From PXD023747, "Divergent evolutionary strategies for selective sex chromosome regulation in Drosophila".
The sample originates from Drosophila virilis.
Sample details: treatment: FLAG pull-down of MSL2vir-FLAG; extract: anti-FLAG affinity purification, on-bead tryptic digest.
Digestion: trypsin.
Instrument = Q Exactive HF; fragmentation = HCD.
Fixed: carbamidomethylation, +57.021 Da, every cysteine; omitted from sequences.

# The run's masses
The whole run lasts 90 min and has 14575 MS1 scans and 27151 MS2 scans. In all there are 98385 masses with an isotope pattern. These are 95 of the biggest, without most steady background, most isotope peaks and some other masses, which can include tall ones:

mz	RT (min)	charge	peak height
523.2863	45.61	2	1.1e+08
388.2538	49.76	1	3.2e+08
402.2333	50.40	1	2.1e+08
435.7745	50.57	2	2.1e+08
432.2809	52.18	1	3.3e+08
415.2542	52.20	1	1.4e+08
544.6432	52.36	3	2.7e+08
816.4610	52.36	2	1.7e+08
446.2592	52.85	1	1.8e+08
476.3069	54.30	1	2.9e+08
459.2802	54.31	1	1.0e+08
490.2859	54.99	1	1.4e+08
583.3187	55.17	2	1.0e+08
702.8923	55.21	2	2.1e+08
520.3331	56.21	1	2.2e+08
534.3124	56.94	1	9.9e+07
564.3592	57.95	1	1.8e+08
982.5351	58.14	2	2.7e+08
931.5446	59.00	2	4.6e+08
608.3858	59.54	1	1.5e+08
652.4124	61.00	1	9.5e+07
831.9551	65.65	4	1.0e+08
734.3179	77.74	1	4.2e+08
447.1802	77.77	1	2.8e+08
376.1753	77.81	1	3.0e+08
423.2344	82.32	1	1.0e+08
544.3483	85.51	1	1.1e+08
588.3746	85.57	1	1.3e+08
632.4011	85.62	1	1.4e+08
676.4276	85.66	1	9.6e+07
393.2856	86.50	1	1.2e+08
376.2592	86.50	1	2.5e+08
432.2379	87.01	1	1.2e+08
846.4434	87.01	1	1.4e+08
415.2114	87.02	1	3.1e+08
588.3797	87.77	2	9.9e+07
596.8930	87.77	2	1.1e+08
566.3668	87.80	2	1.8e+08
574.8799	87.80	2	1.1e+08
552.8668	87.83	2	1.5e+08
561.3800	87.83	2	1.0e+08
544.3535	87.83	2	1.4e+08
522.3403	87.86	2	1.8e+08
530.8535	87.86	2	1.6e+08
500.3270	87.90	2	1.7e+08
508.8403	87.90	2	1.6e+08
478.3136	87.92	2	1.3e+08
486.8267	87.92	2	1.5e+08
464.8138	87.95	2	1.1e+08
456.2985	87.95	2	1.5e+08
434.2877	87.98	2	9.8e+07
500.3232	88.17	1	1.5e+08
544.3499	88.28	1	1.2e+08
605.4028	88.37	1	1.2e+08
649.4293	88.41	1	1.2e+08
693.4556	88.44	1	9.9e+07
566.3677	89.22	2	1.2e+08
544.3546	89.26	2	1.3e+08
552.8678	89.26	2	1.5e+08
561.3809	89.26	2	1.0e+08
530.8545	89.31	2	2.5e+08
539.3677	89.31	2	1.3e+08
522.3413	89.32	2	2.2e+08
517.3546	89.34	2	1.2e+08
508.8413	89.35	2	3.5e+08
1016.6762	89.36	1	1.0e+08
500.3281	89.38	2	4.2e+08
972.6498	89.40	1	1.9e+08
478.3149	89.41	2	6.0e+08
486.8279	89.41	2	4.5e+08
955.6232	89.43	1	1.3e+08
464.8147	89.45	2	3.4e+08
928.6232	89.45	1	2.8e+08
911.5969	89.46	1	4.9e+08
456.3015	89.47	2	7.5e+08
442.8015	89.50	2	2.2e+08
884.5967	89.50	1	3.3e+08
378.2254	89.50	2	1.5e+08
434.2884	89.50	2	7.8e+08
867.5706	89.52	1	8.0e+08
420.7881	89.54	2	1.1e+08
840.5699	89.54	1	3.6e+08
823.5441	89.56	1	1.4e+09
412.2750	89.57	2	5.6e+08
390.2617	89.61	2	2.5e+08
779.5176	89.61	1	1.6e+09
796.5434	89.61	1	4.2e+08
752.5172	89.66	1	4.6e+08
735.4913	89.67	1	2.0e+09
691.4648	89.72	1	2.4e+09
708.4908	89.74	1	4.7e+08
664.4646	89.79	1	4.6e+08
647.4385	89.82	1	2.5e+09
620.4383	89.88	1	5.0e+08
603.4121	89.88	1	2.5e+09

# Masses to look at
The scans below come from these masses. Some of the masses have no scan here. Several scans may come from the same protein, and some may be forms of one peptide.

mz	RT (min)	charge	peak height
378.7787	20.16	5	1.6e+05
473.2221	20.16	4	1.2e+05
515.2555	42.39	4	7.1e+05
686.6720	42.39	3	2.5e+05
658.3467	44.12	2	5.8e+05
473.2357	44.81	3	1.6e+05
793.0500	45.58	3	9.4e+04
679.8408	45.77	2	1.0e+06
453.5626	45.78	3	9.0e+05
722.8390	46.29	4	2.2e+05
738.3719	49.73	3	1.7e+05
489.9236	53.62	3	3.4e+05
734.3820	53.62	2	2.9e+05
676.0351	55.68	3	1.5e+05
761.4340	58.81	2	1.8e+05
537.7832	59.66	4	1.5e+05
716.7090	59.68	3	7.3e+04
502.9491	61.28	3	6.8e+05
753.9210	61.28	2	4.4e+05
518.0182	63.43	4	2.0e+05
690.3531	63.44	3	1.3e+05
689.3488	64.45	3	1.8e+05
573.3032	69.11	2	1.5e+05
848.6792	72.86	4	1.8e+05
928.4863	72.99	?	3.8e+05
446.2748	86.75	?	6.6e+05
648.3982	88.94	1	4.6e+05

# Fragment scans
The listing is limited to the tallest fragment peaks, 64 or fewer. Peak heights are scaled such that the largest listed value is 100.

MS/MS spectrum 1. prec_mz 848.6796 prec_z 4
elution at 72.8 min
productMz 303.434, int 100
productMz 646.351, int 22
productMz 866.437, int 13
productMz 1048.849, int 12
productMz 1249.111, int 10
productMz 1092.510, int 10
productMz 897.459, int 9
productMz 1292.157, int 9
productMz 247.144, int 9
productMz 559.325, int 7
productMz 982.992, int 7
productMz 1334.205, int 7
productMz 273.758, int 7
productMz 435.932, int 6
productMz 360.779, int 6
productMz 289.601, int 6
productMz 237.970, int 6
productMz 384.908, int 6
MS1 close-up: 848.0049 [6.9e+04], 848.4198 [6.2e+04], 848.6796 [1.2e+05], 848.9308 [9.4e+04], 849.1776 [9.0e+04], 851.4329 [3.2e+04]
Peptide: not identified

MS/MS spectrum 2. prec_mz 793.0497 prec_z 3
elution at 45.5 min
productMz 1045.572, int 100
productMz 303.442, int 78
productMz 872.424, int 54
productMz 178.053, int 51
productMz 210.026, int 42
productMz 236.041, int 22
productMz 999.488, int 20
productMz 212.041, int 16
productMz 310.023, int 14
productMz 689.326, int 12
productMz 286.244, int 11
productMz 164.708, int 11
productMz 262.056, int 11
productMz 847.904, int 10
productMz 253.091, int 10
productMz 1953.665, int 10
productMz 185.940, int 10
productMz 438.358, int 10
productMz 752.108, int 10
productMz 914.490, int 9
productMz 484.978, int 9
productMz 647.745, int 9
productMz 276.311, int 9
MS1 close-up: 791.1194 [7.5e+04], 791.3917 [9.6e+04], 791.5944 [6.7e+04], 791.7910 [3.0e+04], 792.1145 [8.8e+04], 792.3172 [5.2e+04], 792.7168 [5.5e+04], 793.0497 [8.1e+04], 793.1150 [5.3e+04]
Peptide: RVLGGGDGSAEPGVHDPNSDGVQR picked at isotope +1, 60%; or other, 40%
Protein: CSD domain-containing protein (Dvir\GJ14010, B4LC21), if the peptide is right
Annotation:
689.326  y13++
872.424  y8+
999.488  b11+

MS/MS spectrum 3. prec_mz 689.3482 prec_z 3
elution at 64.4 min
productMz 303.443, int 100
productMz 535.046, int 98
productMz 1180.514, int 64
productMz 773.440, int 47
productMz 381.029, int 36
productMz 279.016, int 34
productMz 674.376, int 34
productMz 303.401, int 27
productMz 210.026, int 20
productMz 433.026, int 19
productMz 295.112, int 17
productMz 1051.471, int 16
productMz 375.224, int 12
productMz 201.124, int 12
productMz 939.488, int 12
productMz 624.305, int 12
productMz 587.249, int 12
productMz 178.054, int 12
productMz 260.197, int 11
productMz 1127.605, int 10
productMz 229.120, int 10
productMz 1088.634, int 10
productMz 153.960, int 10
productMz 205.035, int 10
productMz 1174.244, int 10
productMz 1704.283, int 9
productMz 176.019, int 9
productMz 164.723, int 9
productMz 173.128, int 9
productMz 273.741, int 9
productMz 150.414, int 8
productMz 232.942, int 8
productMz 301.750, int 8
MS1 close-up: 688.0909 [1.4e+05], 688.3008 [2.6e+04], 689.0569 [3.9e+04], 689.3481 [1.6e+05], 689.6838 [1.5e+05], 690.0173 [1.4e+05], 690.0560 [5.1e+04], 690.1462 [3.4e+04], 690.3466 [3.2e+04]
Peptide: STYIREDADEIVDLADLK, 90%
Protein: Uncharacterized protein, isoform A (Dvir\GJ18881, B4M1B9)
Annotation:
260.197  y2+
375.224  y3+
674.376  y6+
773.440  y7+
939.488  y16++
1051.471  b9+
1180.514  b10+

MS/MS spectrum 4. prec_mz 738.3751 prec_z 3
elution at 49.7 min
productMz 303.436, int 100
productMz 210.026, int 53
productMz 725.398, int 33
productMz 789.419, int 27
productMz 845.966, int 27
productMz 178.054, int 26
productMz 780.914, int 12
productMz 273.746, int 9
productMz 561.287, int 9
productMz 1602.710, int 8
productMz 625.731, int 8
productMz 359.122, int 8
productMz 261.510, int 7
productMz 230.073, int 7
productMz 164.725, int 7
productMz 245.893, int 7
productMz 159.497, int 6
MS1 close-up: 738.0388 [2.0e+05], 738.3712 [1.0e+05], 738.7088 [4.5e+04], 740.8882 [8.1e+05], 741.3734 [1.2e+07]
Peptide: DGGEYIQGGQGPPRQPFRPR picked at isotope +1, 90%
Protein: CSD domain-containing protein (Dvir\GJ14010, B4LC21)
Annotation:
230.073  b3+
359.122  b4+
725.398  y13++
780.914  y14-NH3++
789.419  y14++
845.966  y15++

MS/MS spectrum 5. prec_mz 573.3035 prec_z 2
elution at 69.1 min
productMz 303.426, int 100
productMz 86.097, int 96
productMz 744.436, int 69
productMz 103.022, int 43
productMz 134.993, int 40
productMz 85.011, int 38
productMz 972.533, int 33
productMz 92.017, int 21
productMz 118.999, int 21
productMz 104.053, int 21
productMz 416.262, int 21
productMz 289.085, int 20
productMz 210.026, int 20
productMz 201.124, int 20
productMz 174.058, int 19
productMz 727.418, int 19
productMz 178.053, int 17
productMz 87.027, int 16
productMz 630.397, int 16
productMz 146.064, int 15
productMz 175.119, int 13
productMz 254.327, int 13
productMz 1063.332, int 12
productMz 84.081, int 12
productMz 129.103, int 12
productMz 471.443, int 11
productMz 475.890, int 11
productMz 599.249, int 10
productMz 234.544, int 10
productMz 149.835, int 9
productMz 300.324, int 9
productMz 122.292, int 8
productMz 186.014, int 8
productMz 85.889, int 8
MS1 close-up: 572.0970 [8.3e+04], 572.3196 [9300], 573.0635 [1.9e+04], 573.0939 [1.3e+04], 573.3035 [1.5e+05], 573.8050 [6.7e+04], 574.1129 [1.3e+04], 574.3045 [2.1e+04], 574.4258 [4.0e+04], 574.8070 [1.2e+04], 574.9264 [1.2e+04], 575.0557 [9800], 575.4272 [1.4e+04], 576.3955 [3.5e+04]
Peptide: [Acetyl]-MDLNTLLQR, 99%
Protein: Nuclear pore protein (Dvir\GJ24557, B4LZB1)
Annotation:
86.097  imm(L/I)
104.053  imm(M)
146.064  a1+
174.058  b1+
175.119  y1+
289.085  b2+
416.262  y3+
599.249  b5-H2O+
630.397  y5+
727.418  y6-NH3+
744.436  y6+

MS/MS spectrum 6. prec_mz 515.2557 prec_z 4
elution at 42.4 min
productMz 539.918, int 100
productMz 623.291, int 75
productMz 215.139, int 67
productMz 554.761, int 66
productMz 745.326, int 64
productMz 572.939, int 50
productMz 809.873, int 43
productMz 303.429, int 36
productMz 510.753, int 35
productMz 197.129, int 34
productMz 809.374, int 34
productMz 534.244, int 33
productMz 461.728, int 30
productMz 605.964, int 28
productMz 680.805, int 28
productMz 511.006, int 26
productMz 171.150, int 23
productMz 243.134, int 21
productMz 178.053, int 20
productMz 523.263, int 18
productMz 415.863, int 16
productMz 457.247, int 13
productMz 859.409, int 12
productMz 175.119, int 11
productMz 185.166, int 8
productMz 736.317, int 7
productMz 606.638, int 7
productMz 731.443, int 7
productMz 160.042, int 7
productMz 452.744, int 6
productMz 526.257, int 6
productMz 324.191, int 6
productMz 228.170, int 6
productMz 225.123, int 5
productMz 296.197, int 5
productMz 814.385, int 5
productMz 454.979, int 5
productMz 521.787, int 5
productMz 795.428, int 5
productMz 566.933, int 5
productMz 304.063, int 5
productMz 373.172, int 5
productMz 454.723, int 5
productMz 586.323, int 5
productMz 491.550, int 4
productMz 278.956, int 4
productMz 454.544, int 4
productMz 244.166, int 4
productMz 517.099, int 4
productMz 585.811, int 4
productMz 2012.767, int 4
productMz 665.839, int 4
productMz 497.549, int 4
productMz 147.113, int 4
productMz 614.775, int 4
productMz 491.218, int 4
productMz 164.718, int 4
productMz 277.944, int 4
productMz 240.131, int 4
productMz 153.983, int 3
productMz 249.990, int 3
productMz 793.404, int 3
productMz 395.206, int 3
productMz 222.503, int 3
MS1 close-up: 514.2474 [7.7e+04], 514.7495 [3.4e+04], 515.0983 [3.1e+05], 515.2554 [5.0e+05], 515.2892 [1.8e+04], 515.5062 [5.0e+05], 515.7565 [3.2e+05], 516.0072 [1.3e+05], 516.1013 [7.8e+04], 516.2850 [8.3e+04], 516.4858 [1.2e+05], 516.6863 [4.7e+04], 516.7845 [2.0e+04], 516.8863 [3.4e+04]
Peptide: ELVVKEDHGEQRDQYGR, 99%
Protein: Uncharacterized protein, isoform A (Dvir\GJ23846, B4LY31)
Annotation:
175.119  y1+
215.139  a2+
225.123  b2-H2O+
228.170  internal-VK
243.134  b2+
324.191  b3-H2O+
373.172  internal-KED
395.206  y3+
415.863  y10+++
454.723  y15++++
461.728  y7++
510.753  parent-H2O++++
511.006  parent-H2O++++ M+1
523.263  y4+
539.918  y13+++
554.761  y9++
572.939  y14+++
605.964  y15+++
614.775  y10-NH3++
623.291  y10++
680.805  y11++
736.317  y12-H2O++
745.326  y12++
795.428  b7-H2O+
809.374  y13++
809.873  y13++ M+1

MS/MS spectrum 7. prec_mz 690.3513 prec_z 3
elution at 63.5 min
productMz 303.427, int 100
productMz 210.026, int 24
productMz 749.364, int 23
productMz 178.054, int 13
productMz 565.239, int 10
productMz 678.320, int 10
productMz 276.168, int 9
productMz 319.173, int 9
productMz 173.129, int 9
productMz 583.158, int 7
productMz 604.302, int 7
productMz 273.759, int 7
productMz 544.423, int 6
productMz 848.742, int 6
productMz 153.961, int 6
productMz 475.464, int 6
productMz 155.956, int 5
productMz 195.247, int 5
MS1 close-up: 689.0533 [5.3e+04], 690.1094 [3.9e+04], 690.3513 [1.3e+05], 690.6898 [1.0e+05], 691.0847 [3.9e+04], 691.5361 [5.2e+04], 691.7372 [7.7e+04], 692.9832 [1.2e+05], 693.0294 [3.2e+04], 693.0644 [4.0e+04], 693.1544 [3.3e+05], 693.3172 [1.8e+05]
Peptide: FFKERDAELAIALMDGSR, 90%
Protein: Uncharacterized protein, isoform A (Dvir\GJ23846, B4LY31)
Annotation:
319.173  y3+
565.239  y5+
604.302  b10++
678.320  y6+
749.364  y7+

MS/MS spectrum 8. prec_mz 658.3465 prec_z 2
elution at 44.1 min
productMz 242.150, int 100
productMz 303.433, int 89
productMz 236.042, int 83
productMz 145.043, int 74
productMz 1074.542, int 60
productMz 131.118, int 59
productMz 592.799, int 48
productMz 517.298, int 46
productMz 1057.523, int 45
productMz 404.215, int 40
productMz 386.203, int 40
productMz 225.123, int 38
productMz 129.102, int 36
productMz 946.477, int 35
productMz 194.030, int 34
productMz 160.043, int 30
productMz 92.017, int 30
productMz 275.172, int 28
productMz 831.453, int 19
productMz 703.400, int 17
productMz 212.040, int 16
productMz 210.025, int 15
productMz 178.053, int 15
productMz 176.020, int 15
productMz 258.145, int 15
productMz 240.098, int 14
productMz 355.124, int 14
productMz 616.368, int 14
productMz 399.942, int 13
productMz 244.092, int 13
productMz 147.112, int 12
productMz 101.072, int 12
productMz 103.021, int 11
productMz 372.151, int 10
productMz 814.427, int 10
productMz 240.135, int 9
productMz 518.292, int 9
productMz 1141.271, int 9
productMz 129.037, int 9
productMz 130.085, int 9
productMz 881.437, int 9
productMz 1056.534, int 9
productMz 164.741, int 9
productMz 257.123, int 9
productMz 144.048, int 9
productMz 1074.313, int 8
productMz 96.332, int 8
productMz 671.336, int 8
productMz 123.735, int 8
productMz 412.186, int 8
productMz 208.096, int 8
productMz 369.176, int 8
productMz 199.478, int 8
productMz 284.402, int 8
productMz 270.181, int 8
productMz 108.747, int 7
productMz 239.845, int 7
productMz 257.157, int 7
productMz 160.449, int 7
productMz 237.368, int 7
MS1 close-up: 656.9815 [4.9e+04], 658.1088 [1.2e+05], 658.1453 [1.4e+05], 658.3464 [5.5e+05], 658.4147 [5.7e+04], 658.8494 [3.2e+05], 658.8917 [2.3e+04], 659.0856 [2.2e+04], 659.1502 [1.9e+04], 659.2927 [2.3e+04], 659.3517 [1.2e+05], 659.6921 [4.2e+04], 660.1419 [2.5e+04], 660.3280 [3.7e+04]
Peptide: IQQDQSVIEQK, 99%
Protein: Ribosomal protein L30 ferredoxin-like fold domain-containing protein (Dvir\GJ17314, B4LUH6)
Annotation:
101.072  imm(Q)
129.102  y1-H2O+
130.085  y1-NH3+
147.112  y1+
225.123  b2-NH3+
242.150  b2+
244.092  internal-QD
257.123  internal-QQ
258.145  y2-NH3+
275.172  y2+
372.151  internal-QQD
386.203  y3-H2O+
404.215  y3+
517.298  y4+
592.799  y10-H2O++
616.368  y5+
703.400  y6+
814.427  y7-NH3+
831.453  y7+
946.477  y8+
1056.534  y9-H2O+
1057.523  y9-NH3+
1074.542  y9+

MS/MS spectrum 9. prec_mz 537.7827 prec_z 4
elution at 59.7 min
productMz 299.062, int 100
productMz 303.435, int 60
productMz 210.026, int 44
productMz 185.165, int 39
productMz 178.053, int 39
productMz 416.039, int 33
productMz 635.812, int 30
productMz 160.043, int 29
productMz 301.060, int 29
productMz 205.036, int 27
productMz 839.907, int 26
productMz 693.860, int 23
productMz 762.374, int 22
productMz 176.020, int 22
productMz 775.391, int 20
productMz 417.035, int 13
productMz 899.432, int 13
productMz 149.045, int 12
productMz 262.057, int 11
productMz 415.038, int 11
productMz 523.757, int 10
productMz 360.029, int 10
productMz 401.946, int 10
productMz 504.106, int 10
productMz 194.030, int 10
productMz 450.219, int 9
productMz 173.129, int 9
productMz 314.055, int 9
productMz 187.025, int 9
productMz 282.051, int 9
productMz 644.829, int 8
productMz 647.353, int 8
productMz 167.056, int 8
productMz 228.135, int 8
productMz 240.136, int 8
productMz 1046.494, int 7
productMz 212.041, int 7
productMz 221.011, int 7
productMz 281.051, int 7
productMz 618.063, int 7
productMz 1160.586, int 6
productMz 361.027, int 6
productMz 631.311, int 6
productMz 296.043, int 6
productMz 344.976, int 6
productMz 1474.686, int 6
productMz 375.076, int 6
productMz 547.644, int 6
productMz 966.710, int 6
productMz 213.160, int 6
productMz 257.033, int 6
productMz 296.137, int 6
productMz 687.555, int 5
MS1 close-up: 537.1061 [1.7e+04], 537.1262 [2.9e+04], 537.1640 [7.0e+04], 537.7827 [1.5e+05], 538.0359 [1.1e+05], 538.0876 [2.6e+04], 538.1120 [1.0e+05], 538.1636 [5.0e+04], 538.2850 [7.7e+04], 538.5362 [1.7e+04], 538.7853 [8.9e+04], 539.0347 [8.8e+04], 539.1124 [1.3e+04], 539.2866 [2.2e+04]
Peptide: IVGSIEYVQLFHDESGKAR, 90%
Protein: Uncharacterized protein, isoform A (Dvir\GJ23846, B4LY31)
Annotation:
185.165  a2+
213.160  b2+
450.219  y8++
523.757  y9++
635.812  y11-NH3++
647.353  y6+
693.860  y12++
762.374  y7+
775.391  y13++
839.907  y14++
899.432  y8+
1046.494  y9+

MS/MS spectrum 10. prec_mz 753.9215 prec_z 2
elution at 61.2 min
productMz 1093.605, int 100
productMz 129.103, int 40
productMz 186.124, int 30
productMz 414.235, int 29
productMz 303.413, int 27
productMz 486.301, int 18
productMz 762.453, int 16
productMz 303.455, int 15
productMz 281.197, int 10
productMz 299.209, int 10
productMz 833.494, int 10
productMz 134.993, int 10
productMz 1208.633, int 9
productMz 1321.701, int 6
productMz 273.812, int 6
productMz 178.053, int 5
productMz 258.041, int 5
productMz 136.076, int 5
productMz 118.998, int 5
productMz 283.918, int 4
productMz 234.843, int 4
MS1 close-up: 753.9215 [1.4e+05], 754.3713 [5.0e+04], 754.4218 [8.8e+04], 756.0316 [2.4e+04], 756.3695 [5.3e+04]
Peptide: GKLDPYAYIPLTR, 99%
Protein: Uncharacterized protein, isoform A (Dvir\GJ18881, B4M1B9)
Annotation:
136.076  imm(Y)
186.124  b2+
281.197  b3-H2O+
299.209  b3+
414.235  b4+
486.301  y4+
762.453  y6+
833.494  y7+
1093.605  y9+
1208.633  y10+

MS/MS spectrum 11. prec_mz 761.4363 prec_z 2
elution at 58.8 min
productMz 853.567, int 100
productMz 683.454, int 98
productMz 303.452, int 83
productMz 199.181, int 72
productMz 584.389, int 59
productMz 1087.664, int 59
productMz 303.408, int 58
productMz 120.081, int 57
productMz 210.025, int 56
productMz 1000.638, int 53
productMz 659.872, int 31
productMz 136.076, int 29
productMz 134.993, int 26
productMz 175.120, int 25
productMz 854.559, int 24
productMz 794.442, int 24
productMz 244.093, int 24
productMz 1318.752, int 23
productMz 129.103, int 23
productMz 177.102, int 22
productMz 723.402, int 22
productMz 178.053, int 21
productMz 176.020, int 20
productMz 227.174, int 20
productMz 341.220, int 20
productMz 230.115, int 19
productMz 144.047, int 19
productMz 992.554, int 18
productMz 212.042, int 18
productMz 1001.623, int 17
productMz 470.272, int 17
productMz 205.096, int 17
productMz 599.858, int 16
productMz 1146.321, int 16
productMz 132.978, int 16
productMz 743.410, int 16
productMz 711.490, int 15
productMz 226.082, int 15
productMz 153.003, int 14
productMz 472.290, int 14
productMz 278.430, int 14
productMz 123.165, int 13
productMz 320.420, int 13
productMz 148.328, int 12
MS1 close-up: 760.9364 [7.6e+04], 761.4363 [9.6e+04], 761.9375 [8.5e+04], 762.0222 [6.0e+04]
Peptide: GFTQSFGIVAPIKR picked at isotope +1, 99%
Protein: Uncharacterized protein (Dvir\GJ19311, B4M1I2)
Annotation:
120.081  imm(F)
175.120  y1+
177.102  a2+
205.096  b2+
341.220  internal-GIVA
584.389  y5+
599.858  y11-NH3++
683.454  y6+
853.567  y8+
1000.638  y9+
1087.664  y10+

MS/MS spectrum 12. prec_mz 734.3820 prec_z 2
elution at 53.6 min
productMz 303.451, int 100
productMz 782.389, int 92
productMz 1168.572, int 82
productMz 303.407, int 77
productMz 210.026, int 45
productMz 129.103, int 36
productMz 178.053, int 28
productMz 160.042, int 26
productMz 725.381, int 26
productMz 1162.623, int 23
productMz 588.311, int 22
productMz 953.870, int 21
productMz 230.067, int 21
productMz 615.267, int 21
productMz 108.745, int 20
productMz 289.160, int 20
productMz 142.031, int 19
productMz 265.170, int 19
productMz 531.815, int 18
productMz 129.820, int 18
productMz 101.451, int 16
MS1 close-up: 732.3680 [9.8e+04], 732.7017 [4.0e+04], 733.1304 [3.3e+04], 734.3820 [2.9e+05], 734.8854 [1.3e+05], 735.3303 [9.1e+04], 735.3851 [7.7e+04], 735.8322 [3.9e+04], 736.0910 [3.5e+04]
Peptide: ISVGESLGHIADRN, 90%
Protein: Phosphatidylserine decarboxylase proenzyme, mitochondrial (Dvir\GJ14194, B4MBZ9)
Annotation:
289.160  y2+
588.311  y5+
725.381  y6+
782.389  y7+
1168.572  y11+

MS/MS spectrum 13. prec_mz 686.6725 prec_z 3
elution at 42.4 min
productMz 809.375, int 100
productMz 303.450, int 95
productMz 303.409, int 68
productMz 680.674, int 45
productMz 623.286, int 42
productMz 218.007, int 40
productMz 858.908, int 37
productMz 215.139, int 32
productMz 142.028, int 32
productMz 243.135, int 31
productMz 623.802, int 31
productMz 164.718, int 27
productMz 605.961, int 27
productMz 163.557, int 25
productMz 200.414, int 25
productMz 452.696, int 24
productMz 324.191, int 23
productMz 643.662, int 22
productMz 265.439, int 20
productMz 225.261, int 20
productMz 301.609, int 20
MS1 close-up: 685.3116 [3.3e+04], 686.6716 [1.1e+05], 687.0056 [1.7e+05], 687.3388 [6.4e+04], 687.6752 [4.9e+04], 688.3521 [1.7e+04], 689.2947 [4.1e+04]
The same neutral mass as scan 6, at another charge and at about the same time. The peaks in common include that scan's b2+, y10++, y13++ and y15+++.
Peptide: ELVVKEDHGEQRDQYGR, 90%
Protein: Uncharacterized protein, isoform A (Dvir\GJ23846, B4LY31)
Annotation:
215.139  a2+
243.135  b2+
324.191  b3-H2O+
605.961  y15+++
623.286  y10++
623.802  b11-H2O++
643.662  y16+++
680.674  parent-H2O+++
809.375  y13++
858.908  y14++

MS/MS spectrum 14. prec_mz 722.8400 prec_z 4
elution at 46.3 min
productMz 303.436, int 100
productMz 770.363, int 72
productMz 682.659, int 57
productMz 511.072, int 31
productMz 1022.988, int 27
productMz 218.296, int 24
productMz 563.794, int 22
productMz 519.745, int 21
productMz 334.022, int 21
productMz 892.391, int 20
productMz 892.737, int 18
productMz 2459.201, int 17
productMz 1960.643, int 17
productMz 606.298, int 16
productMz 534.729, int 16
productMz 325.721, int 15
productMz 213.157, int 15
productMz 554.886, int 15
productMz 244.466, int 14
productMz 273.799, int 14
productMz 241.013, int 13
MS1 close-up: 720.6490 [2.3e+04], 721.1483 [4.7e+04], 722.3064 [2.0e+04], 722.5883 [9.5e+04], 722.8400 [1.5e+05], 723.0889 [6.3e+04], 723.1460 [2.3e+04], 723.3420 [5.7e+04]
Peptide: VLGGGDGSAEPGVHDPNSDGVQRGGDGQPR picked at isotope +1, 60%; or other, 40%
Protein: CSD domain-containing protein (Dvir\GJ14010, B4LC21), if the peptide is right
Annotation:
213.157  b2+
563.794  y11++
770.363  y15++
892.391  y28+++
1022.988  y20++

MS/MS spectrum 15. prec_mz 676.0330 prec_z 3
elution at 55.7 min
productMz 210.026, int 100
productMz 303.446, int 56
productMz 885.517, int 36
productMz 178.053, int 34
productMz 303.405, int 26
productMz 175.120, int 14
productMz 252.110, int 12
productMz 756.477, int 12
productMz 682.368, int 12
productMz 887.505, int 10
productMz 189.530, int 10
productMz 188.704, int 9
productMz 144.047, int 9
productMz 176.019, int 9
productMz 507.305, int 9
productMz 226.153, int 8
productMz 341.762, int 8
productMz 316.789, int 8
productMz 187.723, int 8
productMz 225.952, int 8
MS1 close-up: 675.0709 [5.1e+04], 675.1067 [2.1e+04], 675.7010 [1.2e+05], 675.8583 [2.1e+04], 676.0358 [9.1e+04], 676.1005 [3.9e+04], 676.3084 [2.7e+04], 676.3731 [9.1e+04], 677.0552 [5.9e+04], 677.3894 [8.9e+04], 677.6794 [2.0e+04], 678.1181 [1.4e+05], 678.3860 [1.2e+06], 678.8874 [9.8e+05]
Peptide: HNAVFLENSKENQLLLR picked at isotope +1, 85%; or HNAVFLEN[Deamidated]SKENQLLLR, 5%
The 1 Da shift has two readings: isotope or deamidation.
Protein: Ribosomal protein L30 ferredoxin-like fold domain-containing protein (Dvir\GJ17314, B4LUH6)
Annotation, assuming the first:
175.120  y1+
252.110  b2+
507.305  y8++
682.368  b6+
756.477  y6+
885.517  y7+
887.505  y15++

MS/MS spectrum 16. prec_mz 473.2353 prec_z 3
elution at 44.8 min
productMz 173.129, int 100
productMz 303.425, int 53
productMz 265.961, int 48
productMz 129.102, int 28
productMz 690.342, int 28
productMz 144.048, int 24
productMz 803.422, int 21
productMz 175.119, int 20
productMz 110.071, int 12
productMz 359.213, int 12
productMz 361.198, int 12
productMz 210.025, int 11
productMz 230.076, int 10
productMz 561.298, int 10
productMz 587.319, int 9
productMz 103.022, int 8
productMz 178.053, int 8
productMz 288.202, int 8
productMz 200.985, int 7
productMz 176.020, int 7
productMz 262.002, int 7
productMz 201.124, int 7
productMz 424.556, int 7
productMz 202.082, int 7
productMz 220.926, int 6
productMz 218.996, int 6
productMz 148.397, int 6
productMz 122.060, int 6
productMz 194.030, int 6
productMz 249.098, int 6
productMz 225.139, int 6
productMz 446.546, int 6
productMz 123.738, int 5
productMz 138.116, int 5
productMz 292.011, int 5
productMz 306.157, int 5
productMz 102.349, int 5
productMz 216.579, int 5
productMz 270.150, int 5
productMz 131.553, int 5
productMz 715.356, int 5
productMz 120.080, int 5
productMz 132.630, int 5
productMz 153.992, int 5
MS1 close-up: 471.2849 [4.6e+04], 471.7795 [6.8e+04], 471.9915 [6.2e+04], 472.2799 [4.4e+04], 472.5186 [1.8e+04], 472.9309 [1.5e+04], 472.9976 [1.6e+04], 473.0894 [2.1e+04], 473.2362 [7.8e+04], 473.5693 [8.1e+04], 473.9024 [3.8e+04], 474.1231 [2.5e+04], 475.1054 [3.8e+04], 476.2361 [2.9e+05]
Peptide: SLNDNALEEEKR, 90%
Protein: Uncharacterized protein, isoform A (Dvir\GJ16712, B4M805)
Annotation:
173.129  a2+
175.119  y1+
201.124  b2+
561.298  y4+
690.342  y5+
803.422  y6+

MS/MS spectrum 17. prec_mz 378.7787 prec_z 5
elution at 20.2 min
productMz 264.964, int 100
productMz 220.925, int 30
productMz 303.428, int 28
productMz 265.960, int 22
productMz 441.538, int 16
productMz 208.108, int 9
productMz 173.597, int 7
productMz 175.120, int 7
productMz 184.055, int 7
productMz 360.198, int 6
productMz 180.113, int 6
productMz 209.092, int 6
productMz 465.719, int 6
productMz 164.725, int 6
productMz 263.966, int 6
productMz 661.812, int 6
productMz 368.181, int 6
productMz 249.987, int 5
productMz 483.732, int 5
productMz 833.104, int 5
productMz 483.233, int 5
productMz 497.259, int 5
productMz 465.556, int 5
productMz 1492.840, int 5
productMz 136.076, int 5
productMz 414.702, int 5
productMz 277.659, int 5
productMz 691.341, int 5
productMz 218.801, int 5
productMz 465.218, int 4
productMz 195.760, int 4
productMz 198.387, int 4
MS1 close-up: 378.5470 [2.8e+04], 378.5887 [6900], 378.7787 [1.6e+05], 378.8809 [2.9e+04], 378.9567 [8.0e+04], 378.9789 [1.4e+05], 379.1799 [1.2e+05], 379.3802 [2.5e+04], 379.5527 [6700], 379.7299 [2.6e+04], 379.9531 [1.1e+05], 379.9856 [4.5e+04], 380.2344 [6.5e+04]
Peptide: QPPSSAGYHHHGHHQGR, 99%
Protein: Uncharacterized protein, isoform B (Dvir\GJ23189, B4M087)
Annotation:
136.076  imm(Y)
175.120  y1+
208.108  b2-H2O+
209.092  b2-NH3+
360.198  y3+
368.181  y9+++
414.702  y7++
441.538  y11+++
465.218  b13+++
465.556  b13+++ M+1
483.233  y8++
483.732  y8++ M+1
497.259  y4+
661.812  y11++
691.341  y6+

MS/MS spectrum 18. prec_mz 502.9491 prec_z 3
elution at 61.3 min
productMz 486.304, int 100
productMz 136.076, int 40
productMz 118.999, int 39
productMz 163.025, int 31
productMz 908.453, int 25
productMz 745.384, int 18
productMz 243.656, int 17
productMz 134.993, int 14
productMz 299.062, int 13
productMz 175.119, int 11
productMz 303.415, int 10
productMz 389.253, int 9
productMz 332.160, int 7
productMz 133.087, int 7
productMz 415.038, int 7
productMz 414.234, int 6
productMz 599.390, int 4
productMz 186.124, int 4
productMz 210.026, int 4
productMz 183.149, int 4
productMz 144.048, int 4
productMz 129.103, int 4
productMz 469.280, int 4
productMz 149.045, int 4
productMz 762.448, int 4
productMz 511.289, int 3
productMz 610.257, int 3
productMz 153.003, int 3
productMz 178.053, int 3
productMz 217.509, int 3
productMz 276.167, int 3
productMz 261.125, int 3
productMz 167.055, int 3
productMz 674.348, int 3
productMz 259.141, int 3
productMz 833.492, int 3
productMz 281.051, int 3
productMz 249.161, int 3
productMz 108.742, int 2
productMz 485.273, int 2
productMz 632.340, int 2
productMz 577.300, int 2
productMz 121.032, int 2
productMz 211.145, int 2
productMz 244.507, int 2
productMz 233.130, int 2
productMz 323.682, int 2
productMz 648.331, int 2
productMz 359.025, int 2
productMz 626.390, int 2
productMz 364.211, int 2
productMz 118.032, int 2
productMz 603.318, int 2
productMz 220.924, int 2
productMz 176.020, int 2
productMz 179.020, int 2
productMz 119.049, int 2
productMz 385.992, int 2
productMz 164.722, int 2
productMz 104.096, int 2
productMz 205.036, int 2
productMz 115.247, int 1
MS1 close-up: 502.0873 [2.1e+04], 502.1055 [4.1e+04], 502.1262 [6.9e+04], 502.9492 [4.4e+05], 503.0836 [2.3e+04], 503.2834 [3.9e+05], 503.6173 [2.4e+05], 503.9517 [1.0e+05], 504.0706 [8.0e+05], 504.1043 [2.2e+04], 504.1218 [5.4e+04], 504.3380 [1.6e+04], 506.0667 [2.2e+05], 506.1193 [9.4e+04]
The same neutral mass as scan 10, at another charge and at about the same time. Shared peaks include scan 10's b2+, b4+, y4+, y6+ and y7+.
Peptide: GKLDPYAYIPLTR, 99%
Protein: Uncharacterized protein, isoform A (Dvir\GJ18881, B4M1B9)
Annotation:
136.076  imm(Y)
175.119  y1+
183.149  internal-IP-CO
186.124  b2+
211.145  internal-IP
233.130  internal-PY-CO
243.656  y4++
259.141  y2-NH3+
261.125  internal-PY
276.167  y2+
332.160  internal-PYA
389.253  y3+
414.234  b4+
469.280  y4-NH3+
486.304  y4+
511.289  b5+
599.390  y5+
674.348  b6+
745.384  b7+
762.448  y6+
833.492  y7+
908.453  b8+

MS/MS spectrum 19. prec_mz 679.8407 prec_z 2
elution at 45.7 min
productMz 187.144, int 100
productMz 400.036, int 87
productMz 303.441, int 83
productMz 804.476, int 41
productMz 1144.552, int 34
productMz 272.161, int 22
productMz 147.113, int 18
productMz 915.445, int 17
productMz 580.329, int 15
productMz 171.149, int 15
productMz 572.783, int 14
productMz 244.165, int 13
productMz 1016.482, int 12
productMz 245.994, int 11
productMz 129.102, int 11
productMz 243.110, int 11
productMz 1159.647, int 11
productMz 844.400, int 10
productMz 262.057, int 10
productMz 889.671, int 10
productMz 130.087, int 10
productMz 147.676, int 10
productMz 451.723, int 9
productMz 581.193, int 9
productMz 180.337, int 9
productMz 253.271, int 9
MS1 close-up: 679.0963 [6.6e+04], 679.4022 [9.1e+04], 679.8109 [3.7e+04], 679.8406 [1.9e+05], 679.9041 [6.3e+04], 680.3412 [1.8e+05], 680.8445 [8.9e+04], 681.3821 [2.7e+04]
Peptide: TLGATAGHDAMSVK, 90%
Protein: Uncharacterized protein, isoform A (Dvir\GJ18881, B4M1B9)
Annotation:
129.102  y1-H2O+
130.087  y1-NH3+
147.113  y1+
187.144  a2+
244.165  a3+
272.161  b3+
572.783  y12++
844.400  y8+
915.445  y9+
1016.482  y10+
1144.552  y12+

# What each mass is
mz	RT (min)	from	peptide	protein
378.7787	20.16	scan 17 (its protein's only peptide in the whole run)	QPPSSAGYHHHGHHQGR	Uncharacterized protein, isoform B (B4M087) (rests on one peptide)
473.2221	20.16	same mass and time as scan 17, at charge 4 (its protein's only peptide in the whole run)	QPPSSAGYHHHGHHQGR	Uncharacterized protein, isoform B (B4M087) (rests on one peptide)
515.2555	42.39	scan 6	ELVVKEDHGEQRDQYGR	Uncharacterized protein, isoform A (B4LY31)
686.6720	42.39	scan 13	ELVVKEDHGEQRDQYGR	Uncharacterized protein, isoform A (B4LY31)
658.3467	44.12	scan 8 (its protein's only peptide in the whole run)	IQQDQSVIEQK	Ribosomal protein L30 ferredoxin-like fold domain-containing protein (B4LUH6) (rests on one peptide)
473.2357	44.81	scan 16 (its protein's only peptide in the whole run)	SLNDNALEEEKR	Uncharacterized protein, isoform A (B4M805) (rests on one peptide)
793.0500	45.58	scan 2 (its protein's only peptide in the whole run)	RVLGGGDGSAEPGVHDPNSDGVQR picked at isotope +1 (uncertain)	CSD domain-containing protein (B4LC21), if the peptide is right (rests on one peptide)
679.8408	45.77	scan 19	TLGATAGHDAMSVK	Uncharacterized protein, isoform A (B4M1B9)
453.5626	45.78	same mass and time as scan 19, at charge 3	TLGATAGHDAMSVK	Uncharacterized protein, isoform A (B4M1B9)
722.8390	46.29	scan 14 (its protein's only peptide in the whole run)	VLGGGDGSAEPGVHDPNSDGVQRGGDGQPR picked at isotope +1 (uncertain)	CSD domain-containing protein (B4LC21), if the peptide is right (rests on one peptide)
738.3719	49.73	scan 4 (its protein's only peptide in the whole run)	DGGEYIQGGQGPPRQPFRPR picked at isotope +1	CSD domain-containing protein (B4LC21) (rests on one peptide)
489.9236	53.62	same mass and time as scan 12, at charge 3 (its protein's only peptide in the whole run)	ISVGESLGHIADRN	Phosphatidylserine decarboxylase proenzyme, mitochondrial (B4MBZ9) (rests on one peptide)
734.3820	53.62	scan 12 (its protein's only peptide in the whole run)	ISVGESLGHIADRN	Phosphatidylserine decarboxylase proenzyme, mitochondrial (B4MBZ9) (rests on one peptide)
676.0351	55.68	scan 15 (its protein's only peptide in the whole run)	HNAVFLENSKENQLLLR picked at isotope +1	Ribosomal protein L30 ferredoxin-like fold domain-containing protein (B4LUH6) (rests on one peptide)
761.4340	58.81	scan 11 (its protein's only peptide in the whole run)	GFTQSFGIVAPIKR picked at isotope +1	Uncharacterized protein (B4M1I2) (rests on one peptide)
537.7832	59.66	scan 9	IVGSIEYVQLFHDESGKAR	Uncharacterized protein, isoform A (B4LY31)
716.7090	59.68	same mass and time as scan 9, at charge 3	IVGSIEYVQLFHDESGKAR	Uncharacterized protein, isoform A (B4LY31)
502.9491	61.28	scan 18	GKLDPYAYIPLTR	Uncharacterized protein, isoform A (B4M1B9)
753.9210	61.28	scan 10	GKLDPYAYIPLTR	Uncharacterized protein, isoform A (B4M1B9)
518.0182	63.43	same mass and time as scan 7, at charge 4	FFKERDAELAIALMDGSR	Uncharacterized protein, isoform A (B4LY31)
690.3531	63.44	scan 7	FFKERDAELAIALMDGSR	Uncharacterized protein, isoform A (B4LY31)
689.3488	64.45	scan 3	STYIREDADEIVDLADLK	Uncharacterized protein, isoform A (B4M1B9)
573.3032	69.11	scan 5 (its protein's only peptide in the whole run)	[Acetyl]-MDLNTLLQR	Nuclear pore protein (B4LZB1) (rests on one peptide)
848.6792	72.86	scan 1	unlabelled	-
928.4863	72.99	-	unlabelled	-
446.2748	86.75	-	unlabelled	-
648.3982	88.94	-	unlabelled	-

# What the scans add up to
- Scans 3, 10, 18 and 19: 3 peptides of Uncharacterized protein, isoform A (Dvir\GJ18881, B4M1B9). These scans cover residues 1160-1177, 1303-1316 and 1342-1354 of its 1404 residues.
- Scans 6, 7, 9 and 13: 3 peptides of Uncharacterized protein, isoform A (Dvir\GJ23846, B4LY31). These scans cover residues 83-101, 130-146 and 616-633 of its 644 residues.
- Scans 8 and 15: 2 peptides of Ribosomal protein L30 ferredoxin-like fold domain-containing protein (Dvir\GJ17314, B4LUH6). These scans cover residues 26-36 and 126-142 of its 257 residues.